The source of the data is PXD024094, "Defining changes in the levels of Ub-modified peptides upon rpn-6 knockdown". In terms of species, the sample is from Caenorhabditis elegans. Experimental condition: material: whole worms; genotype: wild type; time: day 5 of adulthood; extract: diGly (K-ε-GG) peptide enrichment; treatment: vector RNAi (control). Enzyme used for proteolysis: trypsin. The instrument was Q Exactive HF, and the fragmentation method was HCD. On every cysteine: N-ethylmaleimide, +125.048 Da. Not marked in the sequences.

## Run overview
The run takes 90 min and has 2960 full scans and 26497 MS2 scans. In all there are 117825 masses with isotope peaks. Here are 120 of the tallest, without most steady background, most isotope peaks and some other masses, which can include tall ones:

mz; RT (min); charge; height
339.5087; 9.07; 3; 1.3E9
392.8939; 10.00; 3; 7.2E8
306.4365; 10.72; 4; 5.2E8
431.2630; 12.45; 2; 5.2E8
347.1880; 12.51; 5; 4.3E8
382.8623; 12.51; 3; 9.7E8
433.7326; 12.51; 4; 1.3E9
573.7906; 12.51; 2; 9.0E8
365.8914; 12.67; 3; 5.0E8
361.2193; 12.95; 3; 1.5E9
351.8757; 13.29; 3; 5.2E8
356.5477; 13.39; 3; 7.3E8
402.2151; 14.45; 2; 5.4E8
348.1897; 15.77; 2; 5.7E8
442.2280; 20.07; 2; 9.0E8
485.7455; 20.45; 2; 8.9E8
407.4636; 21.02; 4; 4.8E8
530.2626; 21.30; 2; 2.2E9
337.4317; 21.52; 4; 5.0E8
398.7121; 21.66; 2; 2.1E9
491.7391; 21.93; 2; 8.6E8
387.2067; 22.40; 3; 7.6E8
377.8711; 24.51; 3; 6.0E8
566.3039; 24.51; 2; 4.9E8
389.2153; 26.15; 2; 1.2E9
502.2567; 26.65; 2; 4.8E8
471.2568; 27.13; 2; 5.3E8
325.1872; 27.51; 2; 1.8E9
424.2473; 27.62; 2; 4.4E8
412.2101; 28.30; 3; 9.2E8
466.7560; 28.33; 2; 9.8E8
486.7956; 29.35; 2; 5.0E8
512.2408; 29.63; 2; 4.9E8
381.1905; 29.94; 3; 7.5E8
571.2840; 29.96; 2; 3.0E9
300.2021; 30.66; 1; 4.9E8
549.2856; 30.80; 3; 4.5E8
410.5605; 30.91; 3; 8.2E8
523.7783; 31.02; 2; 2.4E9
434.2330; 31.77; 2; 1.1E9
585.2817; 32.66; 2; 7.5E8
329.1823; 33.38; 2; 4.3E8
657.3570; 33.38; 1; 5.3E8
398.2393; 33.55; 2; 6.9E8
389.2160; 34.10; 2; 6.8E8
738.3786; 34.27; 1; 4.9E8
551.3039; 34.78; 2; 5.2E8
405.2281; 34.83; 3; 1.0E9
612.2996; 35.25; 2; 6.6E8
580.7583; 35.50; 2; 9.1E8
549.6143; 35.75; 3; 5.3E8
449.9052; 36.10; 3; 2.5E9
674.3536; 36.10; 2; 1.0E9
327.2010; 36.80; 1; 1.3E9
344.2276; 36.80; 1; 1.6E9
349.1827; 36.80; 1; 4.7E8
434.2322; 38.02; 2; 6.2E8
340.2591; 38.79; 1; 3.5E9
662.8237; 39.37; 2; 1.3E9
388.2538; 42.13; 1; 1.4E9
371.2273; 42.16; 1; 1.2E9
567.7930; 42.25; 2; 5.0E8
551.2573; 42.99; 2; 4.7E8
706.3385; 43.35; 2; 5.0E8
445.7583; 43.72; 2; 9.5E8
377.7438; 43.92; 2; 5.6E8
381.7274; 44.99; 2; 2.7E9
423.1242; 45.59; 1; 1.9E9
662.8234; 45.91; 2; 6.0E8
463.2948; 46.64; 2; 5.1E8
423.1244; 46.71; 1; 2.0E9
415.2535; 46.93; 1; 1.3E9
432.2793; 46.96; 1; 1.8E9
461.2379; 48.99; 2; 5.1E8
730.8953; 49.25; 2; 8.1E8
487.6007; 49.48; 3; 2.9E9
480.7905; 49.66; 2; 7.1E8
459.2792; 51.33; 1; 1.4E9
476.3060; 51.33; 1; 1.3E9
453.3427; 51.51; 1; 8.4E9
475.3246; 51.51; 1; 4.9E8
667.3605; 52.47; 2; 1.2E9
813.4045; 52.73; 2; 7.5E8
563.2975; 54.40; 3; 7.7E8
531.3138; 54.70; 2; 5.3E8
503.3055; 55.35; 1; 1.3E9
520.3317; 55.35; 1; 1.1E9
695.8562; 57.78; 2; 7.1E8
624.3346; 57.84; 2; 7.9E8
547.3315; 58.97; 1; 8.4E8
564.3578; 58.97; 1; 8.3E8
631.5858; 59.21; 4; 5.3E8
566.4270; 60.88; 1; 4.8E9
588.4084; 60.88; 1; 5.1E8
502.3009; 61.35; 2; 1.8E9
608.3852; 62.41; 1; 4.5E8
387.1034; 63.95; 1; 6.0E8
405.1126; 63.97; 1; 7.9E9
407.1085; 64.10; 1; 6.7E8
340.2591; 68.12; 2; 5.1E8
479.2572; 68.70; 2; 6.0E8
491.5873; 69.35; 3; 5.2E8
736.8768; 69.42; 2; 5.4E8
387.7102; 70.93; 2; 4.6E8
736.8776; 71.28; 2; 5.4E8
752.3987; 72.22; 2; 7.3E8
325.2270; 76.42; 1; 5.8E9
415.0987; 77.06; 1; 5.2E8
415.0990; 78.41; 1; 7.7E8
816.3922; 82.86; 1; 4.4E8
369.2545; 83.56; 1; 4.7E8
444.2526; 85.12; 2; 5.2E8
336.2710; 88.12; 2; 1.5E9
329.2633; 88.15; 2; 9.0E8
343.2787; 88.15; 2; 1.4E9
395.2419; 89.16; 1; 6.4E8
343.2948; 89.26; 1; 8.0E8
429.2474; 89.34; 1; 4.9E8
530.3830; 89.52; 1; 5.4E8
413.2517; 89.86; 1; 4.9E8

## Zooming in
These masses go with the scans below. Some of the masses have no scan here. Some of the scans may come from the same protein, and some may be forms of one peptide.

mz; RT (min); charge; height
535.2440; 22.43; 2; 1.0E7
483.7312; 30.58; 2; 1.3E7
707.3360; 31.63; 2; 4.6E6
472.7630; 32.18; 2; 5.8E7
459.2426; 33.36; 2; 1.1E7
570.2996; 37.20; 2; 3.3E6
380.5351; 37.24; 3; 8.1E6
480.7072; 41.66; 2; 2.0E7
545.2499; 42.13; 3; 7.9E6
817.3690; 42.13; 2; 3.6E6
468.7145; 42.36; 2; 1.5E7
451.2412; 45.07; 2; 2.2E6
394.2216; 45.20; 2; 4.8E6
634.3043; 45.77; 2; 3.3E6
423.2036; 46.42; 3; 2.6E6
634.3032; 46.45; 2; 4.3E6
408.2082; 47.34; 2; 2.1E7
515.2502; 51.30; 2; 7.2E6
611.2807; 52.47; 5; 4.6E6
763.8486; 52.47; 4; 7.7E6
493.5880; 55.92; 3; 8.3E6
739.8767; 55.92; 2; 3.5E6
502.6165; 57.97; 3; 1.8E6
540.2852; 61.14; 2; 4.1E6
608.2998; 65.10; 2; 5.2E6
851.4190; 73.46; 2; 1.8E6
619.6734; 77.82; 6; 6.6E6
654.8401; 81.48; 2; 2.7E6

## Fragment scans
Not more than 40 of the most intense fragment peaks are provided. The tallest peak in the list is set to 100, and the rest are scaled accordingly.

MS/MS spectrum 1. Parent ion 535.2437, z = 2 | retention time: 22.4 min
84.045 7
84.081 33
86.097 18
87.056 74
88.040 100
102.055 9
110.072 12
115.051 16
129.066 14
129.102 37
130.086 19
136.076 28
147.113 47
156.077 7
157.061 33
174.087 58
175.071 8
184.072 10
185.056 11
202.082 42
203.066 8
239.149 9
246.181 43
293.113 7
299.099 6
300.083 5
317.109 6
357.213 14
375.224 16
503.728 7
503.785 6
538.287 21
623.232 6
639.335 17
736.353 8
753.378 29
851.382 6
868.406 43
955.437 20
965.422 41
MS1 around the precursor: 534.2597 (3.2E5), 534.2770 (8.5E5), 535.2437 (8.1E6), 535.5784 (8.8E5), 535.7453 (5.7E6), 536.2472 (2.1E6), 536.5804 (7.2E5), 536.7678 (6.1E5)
Candidate: NSDNTYEVK 0.99
Source protein: Calreticulin (crt-1, P27798)
Fragment annotation:
mz,ion
88.040,D immonium
87.056,a1
174.087,a2
147.113,y1
868.406,y7
246.181,y2
202.082,b2
129.102,y1-18
84.081,K-17 immonium
753.378,y6
136.076,Y immonium
538.287,y4
955.437,y8
130.086,y1-17
639.335,y5
375.224,y3
357.213,y3-18
185.056,b2-17
184.072,b2-18
102.055,E immonium
203.066,internal SD
736.353,y6-17
175.071,internal SD-28
293.113,internal YE
84.045,E-18 immonium
851.382,y7-17
317.109,b3
299.099,b3-18
300.083,b3-17

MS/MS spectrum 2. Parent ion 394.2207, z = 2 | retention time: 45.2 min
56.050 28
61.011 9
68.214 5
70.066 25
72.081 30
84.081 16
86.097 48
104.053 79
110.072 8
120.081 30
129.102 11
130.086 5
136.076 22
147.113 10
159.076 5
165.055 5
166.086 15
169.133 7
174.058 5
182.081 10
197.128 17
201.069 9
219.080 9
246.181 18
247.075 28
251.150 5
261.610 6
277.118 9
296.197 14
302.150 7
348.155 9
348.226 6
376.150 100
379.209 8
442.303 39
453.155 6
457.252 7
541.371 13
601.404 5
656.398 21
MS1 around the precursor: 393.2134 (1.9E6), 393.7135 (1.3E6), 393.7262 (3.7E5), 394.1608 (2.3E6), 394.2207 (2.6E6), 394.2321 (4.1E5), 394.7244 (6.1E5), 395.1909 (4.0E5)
Candidate: MDVPVVK 0.90
Source protein: Eukaryotic translation initiation factor 5A-2 (iff-2, Q20751) (or a close relative)
Fragment annotation:
mz,ion
104.053,M immonium
442.303,y4
72.081,V immonium
247.075,b2
70.066,P immonium
656.398,y6
246.181,y2
84.081,K-17 immonium
296.197,internal VPV
541.371,y5
129.102,y1-18
147.113,y1
219.080,a2
130.086,y1-17

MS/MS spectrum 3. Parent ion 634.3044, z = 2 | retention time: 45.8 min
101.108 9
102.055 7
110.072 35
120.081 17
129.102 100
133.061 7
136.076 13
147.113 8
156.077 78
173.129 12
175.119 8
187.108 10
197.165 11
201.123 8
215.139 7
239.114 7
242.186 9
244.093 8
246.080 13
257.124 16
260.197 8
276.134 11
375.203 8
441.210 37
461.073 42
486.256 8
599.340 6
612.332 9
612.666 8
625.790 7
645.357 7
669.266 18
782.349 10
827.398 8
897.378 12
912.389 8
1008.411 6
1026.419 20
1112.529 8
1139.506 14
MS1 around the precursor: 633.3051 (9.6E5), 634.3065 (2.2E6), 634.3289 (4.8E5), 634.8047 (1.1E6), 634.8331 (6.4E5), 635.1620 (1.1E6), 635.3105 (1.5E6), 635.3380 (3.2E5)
Candidate: KLEDICPSTH 0.99
Source protein: Eukaryotic translation initiation factor 5A-2 (iff-2, Q20751) (or a close relative)
Fragment annotation:
mz,ion
156.077,y1
441.210,y4
110.072,H immonium
1026.419,y8
669.266,y5
257.124,y2
1139.506,y9
897.378,y7
782.349,y6
242.186,b2
101.108,a1
486.256,b4
827.398,b6
1112.529,b9
625.790,prec-17(2+)
239.114,y2-18
102.055,E immonium
1008.411,y8-18
599.340,b5

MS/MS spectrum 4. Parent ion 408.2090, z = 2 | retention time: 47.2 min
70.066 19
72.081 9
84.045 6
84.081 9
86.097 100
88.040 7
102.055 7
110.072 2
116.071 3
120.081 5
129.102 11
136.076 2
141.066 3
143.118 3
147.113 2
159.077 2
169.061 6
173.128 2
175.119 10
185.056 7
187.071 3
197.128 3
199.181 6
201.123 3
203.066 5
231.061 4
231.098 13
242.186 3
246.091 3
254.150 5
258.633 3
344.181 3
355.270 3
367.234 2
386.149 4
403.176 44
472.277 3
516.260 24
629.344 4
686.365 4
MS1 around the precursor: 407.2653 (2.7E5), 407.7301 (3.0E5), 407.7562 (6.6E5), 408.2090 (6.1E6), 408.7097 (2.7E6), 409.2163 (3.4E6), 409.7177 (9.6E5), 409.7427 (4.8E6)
Candidate: DDLKLPD 0.55
Source protein: Eukaryotic translation initiation factor 5A-2 (iff-2, Q20751), if the peptide is right
Fragment annotation:
mz,ion
86.097,L/I immonium
70.066,P immonium
231.098,y2
84.081,K-17 immonium
88.040,a1
203.066,a2
231.061,b2
242.186,internal LK
472.277,y4
355.270,internal LKL
344.181,y3

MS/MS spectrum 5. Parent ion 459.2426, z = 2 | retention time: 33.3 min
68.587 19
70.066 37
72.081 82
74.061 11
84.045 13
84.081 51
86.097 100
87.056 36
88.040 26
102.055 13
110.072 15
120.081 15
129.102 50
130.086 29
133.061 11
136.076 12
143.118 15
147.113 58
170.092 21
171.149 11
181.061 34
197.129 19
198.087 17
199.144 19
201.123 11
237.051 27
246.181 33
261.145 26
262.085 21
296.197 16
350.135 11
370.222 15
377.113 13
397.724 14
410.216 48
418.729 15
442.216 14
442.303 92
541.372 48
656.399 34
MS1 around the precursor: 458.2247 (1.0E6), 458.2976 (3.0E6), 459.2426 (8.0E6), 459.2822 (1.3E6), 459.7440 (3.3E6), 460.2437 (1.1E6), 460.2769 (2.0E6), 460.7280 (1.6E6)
Against scan 2, the neutral mass is about 130.04 Da heavier. Recurring here: that scan's y1, y2, y4, y5 and y6. Moved by the same mass: that scan's b2 to 377.113 (b3 here).
Candidate: NM[Oxidation]DVPVVK 0.99
Source protein: Eukaryotic translation initiation factor 5A-2 (iff-2, Q20751) (or a close relative)
Fragment annotation:
mz,ion
442.303,y4
72.081,V immonium
147.113,y1
84.081,K-17 immonium
129.102,y1-18
541.372,y5
70.066,P immonium
87.056,a1
656.399,y6
246.181,y2
130.086,y1-17
88.040,D immonium
262.085,b2
199.144,internal VV
197.129,internal VP
198.087,b2-64
296.197,internal VPV
377.113,b3
171.149,internal VV-28

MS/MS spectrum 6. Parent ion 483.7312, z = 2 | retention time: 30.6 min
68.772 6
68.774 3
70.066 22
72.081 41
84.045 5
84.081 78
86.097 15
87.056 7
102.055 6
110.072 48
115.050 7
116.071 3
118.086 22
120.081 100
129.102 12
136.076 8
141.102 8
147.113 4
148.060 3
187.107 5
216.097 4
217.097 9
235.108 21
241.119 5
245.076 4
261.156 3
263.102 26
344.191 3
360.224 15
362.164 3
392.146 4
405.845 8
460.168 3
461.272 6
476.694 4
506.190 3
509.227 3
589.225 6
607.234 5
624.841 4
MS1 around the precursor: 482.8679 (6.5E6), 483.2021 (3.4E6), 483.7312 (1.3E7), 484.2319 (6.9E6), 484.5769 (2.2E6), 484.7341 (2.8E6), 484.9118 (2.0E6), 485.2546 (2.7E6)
Candidate: FDENTK[GG]V 0.99
Source protein: Nose resistant-to-fluoxetine protein N-terminal domain-containing protein (oac-14, Q19239)
Fragment annotation:
mz,ion
120.081,F immonium
72.081,V immonium
263.102,b2
118.086,y1
235.108,a2
360.224,y2
87.056,N immonium
102.055,E immonium
589.225,b5-18
461.272,y3
607.234,b5
84.045,E-18 immonium
392.146,b3
245.076,internal DE
216.097,internal NT
344.191,internal TK[GG]
506.190,b4
460.168,internal DENT

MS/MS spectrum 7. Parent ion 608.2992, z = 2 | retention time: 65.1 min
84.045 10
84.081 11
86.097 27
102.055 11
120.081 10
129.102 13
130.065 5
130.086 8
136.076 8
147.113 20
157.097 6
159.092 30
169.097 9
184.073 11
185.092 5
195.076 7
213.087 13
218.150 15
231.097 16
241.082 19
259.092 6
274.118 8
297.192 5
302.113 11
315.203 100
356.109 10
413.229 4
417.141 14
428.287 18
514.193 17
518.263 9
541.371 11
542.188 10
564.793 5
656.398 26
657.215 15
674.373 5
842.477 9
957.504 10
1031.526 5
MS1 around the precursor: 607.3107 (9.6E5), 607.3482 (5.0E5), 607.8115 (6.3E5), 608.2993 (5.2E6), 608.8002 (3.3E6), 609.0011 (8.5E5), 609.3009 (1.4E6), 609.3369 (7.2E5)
Candidate: EEDWDLLPAK 0.99
Source protein: Calreticulin (crt-1, P27798)
Fragment annotation:
mz,ion
315.203,y3
159.092,W immonium
86.097,L/I immonium
656.398,y6
147.113,y1
241.082,b2-18
428.287,y4
231.097,a2
657.215,b5-18
218.150,y2
417.141,internal DWD
129.102,y1-18
541.371,y5
102.055,a1
84.081,K-17 immonium
302.113,internal DW
957.504,y8
84.045,E-18 immonium
356.109,b3-18
542.188,b4-18
169.097,internal PA
842.477,y7
274.118,internal DW-28
130.086,y1-17
259.092,b2
297.192,y3-18
413.229,y7-17(2+)

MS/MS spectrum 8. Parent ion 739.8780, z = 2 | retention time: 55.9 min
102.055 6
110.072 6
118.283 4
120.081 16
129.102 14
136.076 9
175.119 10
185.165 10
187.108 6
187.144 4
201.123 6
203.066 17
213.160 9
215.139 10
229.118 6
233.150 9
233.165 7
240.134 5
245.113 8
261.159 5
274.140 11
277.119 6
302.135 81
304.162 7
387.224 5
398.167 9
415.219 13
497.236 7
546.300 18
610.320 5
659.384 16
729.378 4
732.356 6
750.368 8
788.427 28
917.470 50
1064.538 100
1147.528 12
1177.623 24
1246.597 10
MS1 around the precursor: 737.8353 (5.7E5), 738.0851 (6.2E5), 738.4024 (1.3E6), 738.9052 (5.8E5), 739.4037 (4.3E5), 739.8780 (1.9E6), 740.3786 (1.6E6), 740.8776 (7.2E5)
Candidate: SDVIFEEIK[GG]ER 0.99
Source protein: Non-specific lipid-transfer protein-like 1 (nlt-1, Q23655)
Fragment annotation:
mz,ion
1064.538,y7
302.135,b3
917.470,y6
788.427,y5
1177.623,y8
546.300,y3
203.066,b2
120.081,F immonium
659.384,y4
415.219,b4
274.140,a3
175.119,y1
185.165,internal VI-28
213.160,internal VI
304.162,y2
233.165,internal IF-28
102.055,E immonium
277.119,internal FE
261.159,internal IF
387.224,a4

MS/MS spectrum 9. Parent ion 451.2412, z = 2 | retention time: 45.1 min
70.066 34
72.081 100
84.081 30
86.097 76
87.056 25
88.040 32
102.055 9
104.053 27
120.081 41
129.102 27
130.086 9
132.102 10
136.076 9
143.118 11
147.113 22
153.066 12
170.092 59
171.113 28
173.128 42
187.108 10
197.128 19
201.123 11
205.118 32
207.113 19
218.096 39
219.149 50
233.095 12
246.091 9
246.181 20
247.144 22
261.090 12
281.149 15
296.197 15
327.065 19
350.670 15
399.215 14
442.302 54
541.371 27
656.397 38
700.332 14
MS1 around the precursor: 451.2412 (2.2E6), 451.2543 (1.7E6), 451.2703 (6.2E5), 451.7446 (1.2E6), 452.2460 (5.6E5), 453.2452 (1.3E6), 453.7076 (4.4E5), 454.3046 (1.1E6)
Compared with scan 5, the neutral mass is about 16.00 Da lighter. Recurring here: that scan's y1, y2, y4, y5 and y6.
Candidate: NMDVPVVK 0.90
Source protein: Eukaryotic translation initiation factor 5A-2 (iff-2, Q20751) (or a close relative)
Fragment annotation:
mz,ion
72.081,V immonium
442.302,y4
218.096,a2
656.397,y6
70.066,P immonium
88.040,D immonium
84.081,K-17 immonium
541.371,y5
104.053,M immonium
129.102,y1-18
87.056,a1
147.113,y1
246.181,y2
296.197,internal VPV
246.091,b2
130.086,y1-17

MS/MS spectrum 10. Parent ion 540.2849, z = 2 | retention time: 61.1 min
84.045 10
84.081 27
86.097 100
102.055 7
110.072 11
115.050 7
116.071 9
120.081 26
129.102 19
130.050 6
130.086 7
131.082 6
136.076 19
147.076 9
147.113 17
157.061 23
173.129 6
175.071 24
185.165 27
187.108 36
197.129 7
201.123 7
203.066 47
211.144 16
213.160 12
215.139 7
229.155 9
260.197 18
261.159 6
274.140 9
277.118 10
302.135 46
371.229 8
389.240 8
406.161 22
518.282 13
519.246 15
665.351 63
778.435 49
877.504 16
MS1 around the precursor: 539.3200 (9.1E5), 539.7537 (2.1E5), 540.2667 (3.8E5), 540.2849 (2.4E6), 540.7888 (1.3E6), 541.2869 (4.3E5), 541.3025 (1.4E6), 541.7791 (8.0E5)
Relative to scan 8, the neutral mass is about 399.19 Da lighter. The peaks in common include that scan's b2 and b3. Shifted by that mass: that scan's y3 to 147.113 (y1 here), y4 to 260.197 (y2 here), y5 to 389.240 (y3 here), y6 to 518.282 (y4 here), y7 to 665.351 (y5 here).
Candidate: SDVIFEEIK 0.99
Source protein: Non-specific lipid-transfer protein-like 1 (nlt-1, Q23655)
Fragment annotation:
mz,ion
86.097,L/I immonium
665.351,y5
778.435,y6
203.066,b2
302.135,b3
185.165,internal VI-28
84.081,K-17 immonium
120.081,F immonium
175.071,a2
406.161,internal FEE
129.102,y1-18
260.197,y2
147.113,y1
877.504,y7
519.246,internal IFEE
518.282,y4
213.160,internal VI
277.118,internal FE
84.045,E-18 immonium
274.140,a3
389.240,y3
371.229,y3-18
102.055,E immonium
130.086,y1-17
261.159,internal IF

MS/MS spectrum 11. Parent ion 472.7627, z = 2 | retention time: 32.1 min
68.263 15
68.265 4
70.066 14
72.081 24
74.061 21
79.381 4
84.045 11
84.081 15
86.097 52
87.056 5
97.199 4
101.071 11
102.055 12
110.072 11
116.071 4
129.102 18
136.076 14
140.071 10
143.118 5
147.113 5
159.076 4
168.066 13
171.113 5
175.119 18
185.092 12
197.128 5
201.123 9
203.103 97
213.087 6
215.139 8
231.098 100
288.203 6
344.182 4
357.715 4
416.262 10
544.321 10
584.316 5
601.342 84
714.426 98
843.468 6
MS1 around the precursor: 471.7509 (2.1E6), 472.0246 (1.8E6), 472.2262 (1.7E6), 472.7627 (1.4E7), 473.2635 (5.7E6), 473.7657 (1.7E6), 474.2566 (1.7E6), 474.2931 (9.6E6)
Candidate: TELGQQIR 0.99
Source protein: Eukaryotic translation initiation factor 5A-2 (iff-2, Q20751)
Fragment annotation:
mz,ion
231.098,b2
714.426,y6
203.103,a2
601.342,y5
86.097,L/I immonium
74.061,a1
175.119,y1
102.055,E immonium
101.071,Q immonium
84.045,E-18 immonium
416.262,y3
544.321,y4
843.468,y7
288.203,y2
213.087,b2-18
143.118,internal LG-28
171.113,internal LG
584.316,y5-17
357.715,y6(2+)
344.182,b3

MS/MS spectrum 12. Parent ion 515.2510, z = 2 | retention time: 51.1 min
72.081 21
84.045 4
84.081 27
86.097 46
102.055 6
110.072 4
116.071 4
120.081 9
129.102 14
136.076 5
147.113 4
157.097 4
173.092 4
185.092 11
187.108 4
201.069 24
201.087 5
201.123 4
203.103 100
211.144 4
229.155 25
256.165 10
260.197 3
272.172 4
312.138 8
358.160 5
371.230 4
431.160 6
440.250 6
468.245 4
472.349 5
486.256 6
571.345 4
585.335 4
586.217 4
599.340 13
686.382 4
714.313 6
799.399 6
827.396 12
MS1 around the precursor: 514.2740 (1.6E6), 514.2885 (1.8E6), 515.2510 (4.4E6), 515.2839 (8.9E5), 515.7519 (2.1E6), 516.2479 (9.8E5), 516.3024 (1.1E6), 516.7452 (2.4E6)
Compared with scan 3, the neutral mass is about 238.11 Da lighter. Shared peaks include scan 3's b4, b5 and b6. Shifted by that mass: scan 3's y4 to 203.103 (y2 here), y5 to 431.160 (y3 here).
Candidate: KLEDICPS 0.98
Source protein: Eukaryotic translation initiation factor 5A-2 (iff-2, Q20751) (or a close relative)
Fragment annotation:
mz,ion
203.103,y2
86.097,L/I immonium
84.081,K-17 immonium
599.340,b5
827.396,b6
185.092,y2-18
102.055,E immonium
486.256,b4
431.160,y3
799.399,a6
358.160,internal LED
84.045,E-18 immonium
571.345,a5
468.245,b4-18
586.217,internal EDIC
371.230,b3

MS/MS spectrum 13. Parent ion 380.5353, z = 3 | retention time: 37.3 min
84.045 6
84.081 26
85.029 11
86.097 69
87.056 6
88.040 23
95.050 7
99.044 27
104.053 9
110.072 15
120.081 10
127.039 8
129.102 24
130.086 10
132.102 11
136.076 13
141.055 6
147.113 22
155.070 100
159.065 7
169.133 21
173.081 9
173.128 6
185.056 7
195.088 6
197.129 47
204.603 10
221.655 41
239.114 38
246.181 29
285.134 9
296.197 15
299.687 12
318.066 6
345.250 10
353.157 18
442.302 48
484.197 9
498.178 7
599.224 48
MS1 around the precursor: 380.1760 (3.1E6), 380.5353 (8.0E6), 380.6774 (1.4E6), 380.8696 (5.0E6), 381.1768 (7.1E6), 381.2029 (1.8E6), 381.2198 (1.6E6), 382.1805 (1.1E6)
Compared with scan 9, this peptide measures about 238.12 Da heavier. Recurring here: scan 9's y1, y2 and y4. Moved by the same mass: that scan's b2 to 484.197 (b4 here).
Candidate: THNMDVPVVK 0.99
Source protein: Eukaryotic translation initiation factor 5A-2 (iff-2, Q20751) (or a close relative)
Fragment annotation:
mz,ion
442.302,y4
599.224,b5
221.655,y4(2+)
239.114,b2
246.181,y2
84.081,K-17 immonium
129.102,y1-18
88.040,D immonium
147.113,y1
353.157,b3
296.197,internal VPV
110.072,H immonium
345.250,y3
130.086,y1-17
484.197,b4
104.053,M immonium
498.178,internal HNMD
173.128,y3(2+)
87.056,N immonium

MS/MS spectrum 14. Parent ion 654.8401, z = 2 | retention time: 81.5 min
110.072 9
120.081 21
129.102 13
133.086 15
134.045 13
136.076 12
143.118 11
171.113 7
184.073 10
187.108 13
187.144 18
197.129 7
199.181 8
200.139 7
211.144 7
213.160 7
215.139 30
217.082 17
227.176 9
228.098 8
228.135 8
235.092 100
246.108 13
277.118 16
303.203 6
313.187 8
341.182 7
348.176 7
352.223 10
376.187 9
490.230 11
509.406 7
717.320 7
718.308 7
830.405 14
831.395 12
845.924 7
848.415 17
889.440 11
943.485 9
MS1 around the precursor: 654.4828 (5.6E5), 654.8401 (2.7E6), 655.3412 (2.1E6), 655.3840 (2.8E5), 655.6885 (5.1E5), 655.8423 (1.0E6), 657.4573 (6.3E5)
Candidate: SGTIFDNIIITD 0.90
Source protein: Calreticulin (crt-1, P27798)
Fragment annotation:
mz,ion
235.092,y2
215.139,internal TI
120.081,F immonium
187.144,internal TI-28
848.415,b8
217.082,y2-18
830.405,b8-18
134.045,y1
246.108,b3
831.395,b8-17
490.230,internal IFDN
943.485,b9-18
227.176,internal II
376.187,internal IFD
228.135,internal NI
228.098,b3-18
199.181,internal II-28
341.182,b4-18
200.139,internal NI-28
718.308,b7-17
197.129,internal TI-18
348.176,y3
717.320,b7-18

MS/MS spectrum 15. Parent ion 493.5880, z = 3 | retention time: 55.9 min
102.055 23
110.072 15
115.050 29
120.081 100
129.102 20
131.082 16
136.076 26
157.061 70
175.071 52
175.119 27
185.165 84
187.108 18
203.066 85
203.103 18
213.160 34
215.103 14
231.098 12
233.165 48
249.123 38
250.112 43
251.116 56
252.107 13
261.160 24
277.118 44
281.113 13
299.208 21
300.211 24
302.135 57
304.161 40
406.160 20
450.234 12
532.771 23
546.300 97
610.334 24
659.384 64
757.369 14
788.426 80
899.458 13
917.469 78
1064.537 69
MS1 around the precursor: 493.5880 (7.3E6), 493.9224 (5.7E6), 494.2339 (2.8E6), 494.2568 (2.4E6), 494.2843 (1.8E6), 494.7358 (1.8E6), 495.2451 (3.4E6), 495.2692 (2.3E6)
Same neutral mass as scan 8, in a different charge state and at about the same time. Shared peaks include scan 8's b3, y1, y2, y3, y4, y5, y6 and y7.
Candidate: SDVIFEEIK[GG]ER 0.99
Source protein: Non-specific lipid-transfer protein-like 1 (nlt-1, Q23655)
Fragment annotation:
mz,ion
120.081,F immonium
546.300,y3
203.066,b2
185.165,internal VI-28
788.426,y5
917.469,y6
1064.537,y7
659.384,y4
302.135,b3
175.071,a2
233.165,internal IF-28
277.118,internal FE
304.161,y2
249.123,internal FE-28
213.160,internal VI
175.119,y1
261.160,internal IF
532.771,y7(2+)
102.055,E immonium
406.160,internal FEE
187.108,internal DV-28
215.103,internal DV
899.458,y6-18
450.234,y6-18(2+)

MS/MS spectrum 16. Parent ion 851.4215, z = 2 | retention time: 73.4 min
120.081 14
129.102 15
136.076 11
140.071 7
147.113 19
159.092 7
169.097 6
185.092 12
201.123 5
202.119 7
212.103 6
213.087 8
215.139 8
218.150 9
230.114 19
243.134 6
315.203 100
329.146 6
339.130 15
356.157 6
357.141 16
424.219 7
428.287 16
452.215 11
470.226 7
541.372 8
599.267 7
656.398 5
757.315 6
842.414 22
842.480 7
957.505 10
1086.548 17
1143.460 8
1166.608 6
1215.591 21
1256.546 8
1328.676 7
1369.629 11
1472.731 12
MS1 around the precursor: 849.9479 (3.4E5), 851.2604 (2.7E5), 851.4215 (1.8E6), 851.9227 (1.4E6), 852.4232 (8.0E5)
Against scan 7, the neutral mass is about 486.24 Da heavier. The peaks in common include scan 7's y1, y2, y3, y4, y5, y6, y7 and y8.
Candidate: QTGSLEEDWDLLPAK 0.99
Source protein: Calreticulin (crt-1, P27798)
Fragment annotation:
mz,ion
315.203,y3
842.414,prec-18(2+)
1215.591,y10
230.114,b2
147.113,y1
1086.548,y9
428.287,y4
357.141,b4-17
129.102,y1-18
1472.731,y13
1369.629,b12-18
957.505,y8
218.150,y2
213.087,b2-17
1143.460,b10-18
215.139,internal LE-28
1256.546,b11-18
541.372,y5
1328.676,y11
842.480,y7
202.119,a2
470.226,b5-17
159.092,W immonium
599.267,b6-17
243.134,internal LE
169.097,internal PA
212.103,b2-18
356.157,b4-18
656.398,y6
201.123,y2-17

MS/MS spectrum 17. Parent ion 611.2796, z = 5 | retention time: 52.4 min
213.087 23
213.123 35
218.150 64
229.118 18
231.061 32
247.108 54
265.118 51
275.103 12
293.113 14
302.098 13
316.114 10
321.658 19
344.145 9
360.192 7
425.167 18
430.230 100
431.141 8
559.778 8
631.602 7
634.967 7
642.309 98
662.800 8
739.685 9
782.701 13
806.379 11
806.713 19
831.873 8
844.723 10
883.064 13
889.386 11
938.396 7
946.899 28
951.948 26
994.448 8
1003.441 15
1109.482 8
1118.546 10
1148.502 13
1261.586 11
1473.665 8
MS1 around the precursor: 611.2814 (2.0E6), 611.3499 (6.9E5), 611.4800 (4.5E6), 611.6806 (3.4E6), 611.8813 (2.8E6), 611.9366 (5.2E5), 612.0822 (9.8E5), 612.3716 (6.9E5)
Candidate: EYIDDAEDAKPEDWEKPEHIPDPDAK 0.90
Source protein: Calreticulin (crt-1, P27798)
Fragment annotation:
mz,ion
430.230,y4
642.309,y6
218.150,y2
265.118,a2
231.061,internal DD
951.948,y16(2+)
213.087,internal PD
321.658,y6(2+)
806.713,y21(3+) 13C
425.167,internal PDPD
229.118,internal ID
293.113,b2
302.098,internal DDA
883.064,y23(3+)
782.701,y20(3+)
275.103,b2-18
806.379,y21(3+)
1118.546,y10
844.723,y22(3+)
316.114,internal DAE
739.685,y19(3+)
344.145,internal IDD
431.141,internal DDAE
559.778,y10(2+)
634.967,y16(3+)

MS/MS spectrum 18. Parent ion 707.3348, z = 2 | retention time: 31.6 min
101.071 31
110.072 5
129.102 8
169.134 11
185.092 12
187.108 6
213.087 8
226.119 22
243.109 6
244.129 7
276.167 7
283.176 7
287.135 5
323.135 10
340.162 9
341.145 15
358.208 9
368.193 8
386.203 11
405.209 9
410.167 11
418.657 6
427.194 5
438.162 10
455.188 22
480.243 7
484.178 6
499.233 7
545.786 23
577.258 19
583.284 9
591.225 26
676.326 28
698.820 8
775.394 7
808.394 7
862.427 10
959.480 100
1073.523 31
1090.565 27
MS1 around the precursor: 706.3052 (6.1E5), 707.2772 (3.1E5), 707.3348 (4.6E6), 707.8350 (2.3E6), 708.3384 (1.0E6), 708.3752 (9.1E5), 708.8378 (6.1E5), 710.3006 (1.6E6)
Candidate: DPQNPSVVGDETR 0.99
Source protein: U6 snRNA-associated Sm-like protein LSm7 (lsm-7, Q23543)
Fragment annotation:
mz,ion
959.480,y9
101.071,Q immonium
1073.523,y10
676.326,y6
226.119,internal PQ
455.188,b4
577.258,y5
341.145,b3
185.092,a2
438.162,b4-17
862.427,y8
323.135,b3-18
340.162,internal PQN
405.209,y3
213.087,b2
698.820,prec-17(2+)
276.167,y2
480.243,y9(2+)
775.394,y7
243.109,internal QN
187.108,internal SV
427.194,a4

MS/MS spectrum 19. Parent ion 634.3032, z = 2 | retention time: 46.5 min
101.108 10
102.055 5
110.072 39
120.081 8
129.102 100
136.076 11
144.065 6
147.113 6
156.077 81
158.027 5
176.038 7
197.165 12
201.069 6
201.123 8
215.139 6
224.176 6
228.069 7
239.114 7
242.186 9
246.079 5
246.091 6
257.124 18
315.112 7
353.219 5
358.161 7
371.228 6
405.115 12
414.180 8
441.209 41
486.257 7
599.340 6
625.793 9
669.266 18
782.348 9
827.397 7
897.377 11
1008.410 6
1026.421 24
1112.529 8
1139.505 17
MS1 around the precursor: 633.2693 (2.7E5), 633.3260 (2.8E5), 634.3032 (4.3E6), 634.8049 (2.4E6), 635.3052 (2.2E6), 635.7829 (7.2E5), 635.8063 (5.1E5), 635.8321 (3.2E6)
Same precursor as scan 3. Recurring here: that scan's y1, y2, y4, y5, y6, y7, y8 and y9.
Candidate: KLEDICPSTH 0.99
Source protein: Eukaryotic translation initiation factor 5A-2 (iff-2, Q20751) (or a close relative)
Fragment annotation:
mz,ion
156.077,y1
441.209,y4
110.072,H immonium
1026.421,y8
257.124,y2
669.266,y5
1139.505,y9
897.377,y7
101.108,a1
625.793,prec-17(2+)
782.348,y6
242.186,b2
1112.529,b9
486.257,b4
827.397,b6
358.161,internal LED
239.114,y2-18
224.176,b2-18
371.228,b3
599.340,b5
1008.410,y8-18
102.055,E immonium
353.219,b3-18

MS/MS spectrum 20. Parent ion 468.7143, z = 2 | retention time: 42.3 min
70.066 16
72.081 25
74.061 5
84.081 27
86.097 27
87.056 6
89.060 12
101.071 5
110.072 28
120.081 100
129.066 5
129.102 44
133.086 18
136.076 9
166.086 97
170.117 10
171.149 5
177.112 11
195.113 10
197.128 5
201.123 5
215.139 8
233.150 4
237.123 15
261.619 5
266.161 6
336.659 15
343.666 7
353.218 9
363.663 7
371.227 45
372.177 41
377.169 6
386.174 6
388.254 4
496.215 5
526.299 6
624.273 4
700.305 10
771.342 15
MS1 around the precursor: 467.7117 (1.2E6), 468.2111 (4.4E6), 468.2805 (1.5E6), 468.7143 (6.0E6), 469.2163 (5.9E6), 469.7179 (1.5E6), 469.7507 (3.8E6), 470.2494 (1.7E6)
Candidate: HKDDFGAF 0.90
Source protein: Calreticulin (crt-1, P27798)
Fragment annotation:
mz,ion
120.081,F immonium
166.086,y1
110.072,H immonium
84.081,K-17 immonium
771.342,b7
237.123,y2
700.305,b6
386.174,b7(2+)
266.161,b2
377.169,b7-18(2+)
496.215,b4
101.071,internal GA-28
129.066,internal GA

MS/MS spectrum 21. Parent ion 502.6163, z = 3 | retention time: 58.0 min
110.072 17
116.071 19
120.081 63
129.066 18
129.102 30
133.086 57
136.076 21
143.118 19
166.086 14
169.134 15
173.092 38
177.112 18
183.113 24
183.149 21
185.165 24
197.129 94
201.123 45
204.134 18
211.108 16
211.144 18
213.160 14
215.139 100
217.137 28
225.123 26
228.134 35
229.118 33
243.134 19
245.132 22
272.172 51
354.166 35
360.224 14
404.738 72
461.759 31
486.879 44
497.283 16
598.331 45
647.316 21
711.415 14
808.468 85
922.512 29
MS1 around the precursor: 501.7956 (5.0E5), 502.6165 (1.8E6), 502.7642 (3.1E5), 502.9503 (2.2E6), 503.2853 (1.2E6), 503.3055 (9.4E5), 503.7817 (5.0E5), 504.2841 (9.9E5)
Candidate: EIEVINPITHGVGK 0.99
Source protein: Sorting nexin-3 (snx-3, Q9XW41)
Fragment annotation:
mz,ion
215.139,a2
808.468,y8
404.738,y8(2+)
598.331,y6
354.166,b3-18
461.759,y9(2+)
129.102,y1-18
922.512,y9
225.123,b2-18
243.134,b2
204.134,y2
110.072,H immonium
497.283,y5
360.224,y4
711.415,y7

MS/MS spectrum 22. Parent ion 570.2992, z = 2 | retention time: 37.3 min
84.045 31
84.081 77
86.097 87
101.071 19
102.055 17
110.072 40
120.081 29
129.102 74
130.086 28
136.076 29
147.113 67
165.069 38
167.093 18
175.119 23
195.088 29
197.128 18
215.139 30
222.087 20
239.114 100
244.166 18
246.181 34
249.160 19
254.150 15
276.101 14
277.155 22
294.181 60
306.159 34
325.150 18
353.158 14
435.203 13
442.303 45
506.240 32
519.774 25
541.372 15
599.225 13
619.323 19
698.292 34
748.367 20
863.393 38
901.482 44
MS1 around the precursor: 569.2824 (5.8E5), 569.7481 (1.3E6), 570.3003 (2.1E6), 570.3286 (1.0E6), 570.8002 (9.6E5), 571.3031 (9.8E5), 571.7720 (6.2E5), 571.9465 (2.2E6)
The same neutral mass as scan 13, at another charge and at about the same time. Shared peaks include scan 13's b2, b3, b5, y1, y2 and y4.
Candidate: THNMDVPVVK 0.99
Source protein: Eukaryotic translation initiation factor 5A-2 (iff-2, Q20751) (or a close relative)
Fragment annotation:
mz,ion
239.114,b2
84.081,K-17 immonium
129.102,y1-18
147.113,y1
442.303,y4
901.482,y8
110.072,H immonium
246.181,y2
698.292,b6
130.086,y1-17
519.774,y9(2+)
541.372,y5
353.158,b3
599.225,b5

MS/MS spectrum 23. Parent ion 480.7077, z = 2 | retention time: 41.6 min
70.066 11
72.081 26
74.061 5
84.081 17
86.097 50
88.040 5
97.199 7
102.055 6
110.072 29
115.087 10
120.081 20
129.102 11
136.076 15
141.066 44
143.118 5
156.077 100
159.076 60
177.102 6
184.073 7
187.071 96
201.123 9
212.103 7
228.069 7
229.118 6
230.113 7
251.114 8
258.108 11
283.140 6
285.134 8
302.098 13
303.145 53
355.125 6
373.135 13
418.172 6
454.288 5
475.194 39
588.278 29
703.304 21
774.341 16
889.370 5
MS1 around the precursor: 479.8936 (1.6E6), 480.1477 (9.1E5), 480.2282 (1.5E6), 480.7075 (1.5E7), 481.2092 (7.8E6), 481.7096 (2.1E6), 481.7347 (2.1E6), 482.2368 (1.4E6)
Candidate: ADADLGDFH 0.99
Source protein: Calreticulin (crt-1, P27798)
Fragment annotation:
mz,ion
156.077,y1
187.071,b2
159.076,a2
303.145,y2
86.097,L/I immonium
475.194,y4
588.278,y5
110.072,H immonium
703.304,y6
120.081,F immonium
774.341,y7
302.098,internal DAD
373.135,b4
258.108,b3
201.123,internal DL-28
285.134,y2-18
230.113,a3
229.118,internal DL
418.172,y3
355.125,b4-18
88.040,D immonium
889.370,y8

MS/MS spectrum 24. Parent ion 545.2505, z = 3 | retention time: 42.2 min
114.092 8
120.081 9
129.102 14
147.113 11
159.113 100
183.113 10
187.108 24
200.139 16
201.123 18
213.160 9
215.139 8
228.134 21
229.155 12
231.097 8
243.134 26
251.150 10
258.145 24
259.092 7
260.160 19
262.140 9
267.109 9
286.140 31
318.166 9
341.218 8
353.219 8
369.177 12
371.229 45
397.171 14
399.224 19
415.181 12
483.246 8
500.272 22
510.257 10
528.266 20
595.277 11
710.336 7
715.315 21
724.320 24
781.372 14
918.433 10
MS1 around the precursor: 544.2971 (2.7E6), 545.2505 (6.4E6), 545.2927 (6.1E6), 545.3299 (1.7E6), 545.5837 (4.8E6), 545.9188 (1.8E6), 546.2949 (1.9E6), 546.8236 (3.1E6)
Candidate: SVEEAEAHAAETFDK 0.99
Source protein: Calreticulin (crt-1, P27798)
Fragment annotation:
mz,ion
159.113,a2
724.320,y13(2+)
187.108,b2
715.315,y13-18(2+)
129.102,y1-18
781.372,y7
595.277,y11(2+)
147.113,y1
510.257,y4
918.433,y8
120.081,F immonium
262.140,y2
710.336,y6

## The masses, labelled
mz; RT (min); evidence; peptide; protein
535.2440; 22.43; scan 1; NSDNTYEVK; crt-1
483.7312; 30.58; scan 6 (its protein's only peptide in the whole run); FDENTK[GG]V; oac-14 (rests on one peptide)
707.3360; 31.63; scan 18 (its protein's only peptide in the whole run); DPQNPSVVGDETR; lsm-7 (rests on one peptide)
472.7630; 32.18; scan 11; TELGQQIR; iff-2
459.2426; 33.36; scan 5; NM[Oxidation]DVPVVK; iff-2 (or a close relative)
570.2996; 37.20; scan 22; THNMDVPVVK; iff-2 (or a close relative)
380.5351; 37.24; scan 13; THNMDVPVVK; iff-2 (or a close relative)
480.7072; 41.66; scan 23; ADADLGDFH; crt-1
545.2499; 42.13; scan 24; SVEEAEAHAAETFDK; crt-1
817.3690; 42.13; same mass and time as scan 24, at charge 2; SVEEAEAHAAETFDK; crt-1
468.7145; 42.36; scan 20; HKDDFGAF; crt-1
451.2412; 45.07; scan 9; NMDVPVVK; iff-2 (or a close relative)
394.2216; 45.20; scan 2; MDVPVVK; iff-2 (or a close relative)
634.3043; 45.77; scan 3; KLEDICPSTH; iff-2 (or a close relative)
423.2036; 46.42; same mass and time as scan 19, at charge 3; KLEDICPSTH; iff-2 (or a close relative)
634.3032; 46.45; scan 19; KLEDICPSTH; iff-2 (or a close relative)
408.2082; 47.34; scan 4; DDLKLPD (uncertain); iff-2, if the peptide is right
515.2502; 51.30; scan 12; KLEDICPS; iff-2 (or a close relative)
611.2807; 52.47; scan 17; EYIDDAEDAKPEDWEKPEHIPDPDAK; crt-1
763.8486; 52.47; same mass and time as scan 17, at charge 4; EYIDDAEDAKPEDWEKPEHIPDPDAK; crt-1
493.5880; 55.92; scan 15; SDVIFEEIK[GG]ER; nlt-1
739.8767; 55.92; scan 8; SDVIFEEIK[GG]ER; nlt-1
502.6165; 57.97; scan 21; EIEVINPITHGVGK; snx-3
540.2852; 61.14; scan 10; SDVIFEEIK; nlt-1
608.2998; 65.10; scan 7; EEDWDLLPAK; crt-1
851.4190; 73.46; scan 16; QTGSLEEDWDLLPAK; crt-1
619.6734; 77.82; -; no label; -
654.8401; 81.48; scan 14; SGTIFDNIIITD; crt-1

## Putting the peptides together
- Scans 1, 7, 14, 16, 17, 20, 23 and 24: 8 peptides of Calreticulin (crt-1, P27798). These scans cover residues 37-44, 111-119, 172-180, 187-201, 218-243 and 318-344 of its 395 residues.
- Scans 2, 3, 5, 9, 11, 12, 13, 19 and 22: 6 peptides of Eukaryotic translation initiation factor 5A-2 (iff-2, Q20751). These scans cover residues 72-89 and 122-129 of its 161 residues. 5 of the peptides could also come from a close relative. Scan 4 may belong here too.
- Scans 8, 10 and 15: 2 peptides of Non-specific lipid-transfer protein-like 1 (nlt-1, Q23655). These scans cover residues 5-15 of its 118 residues.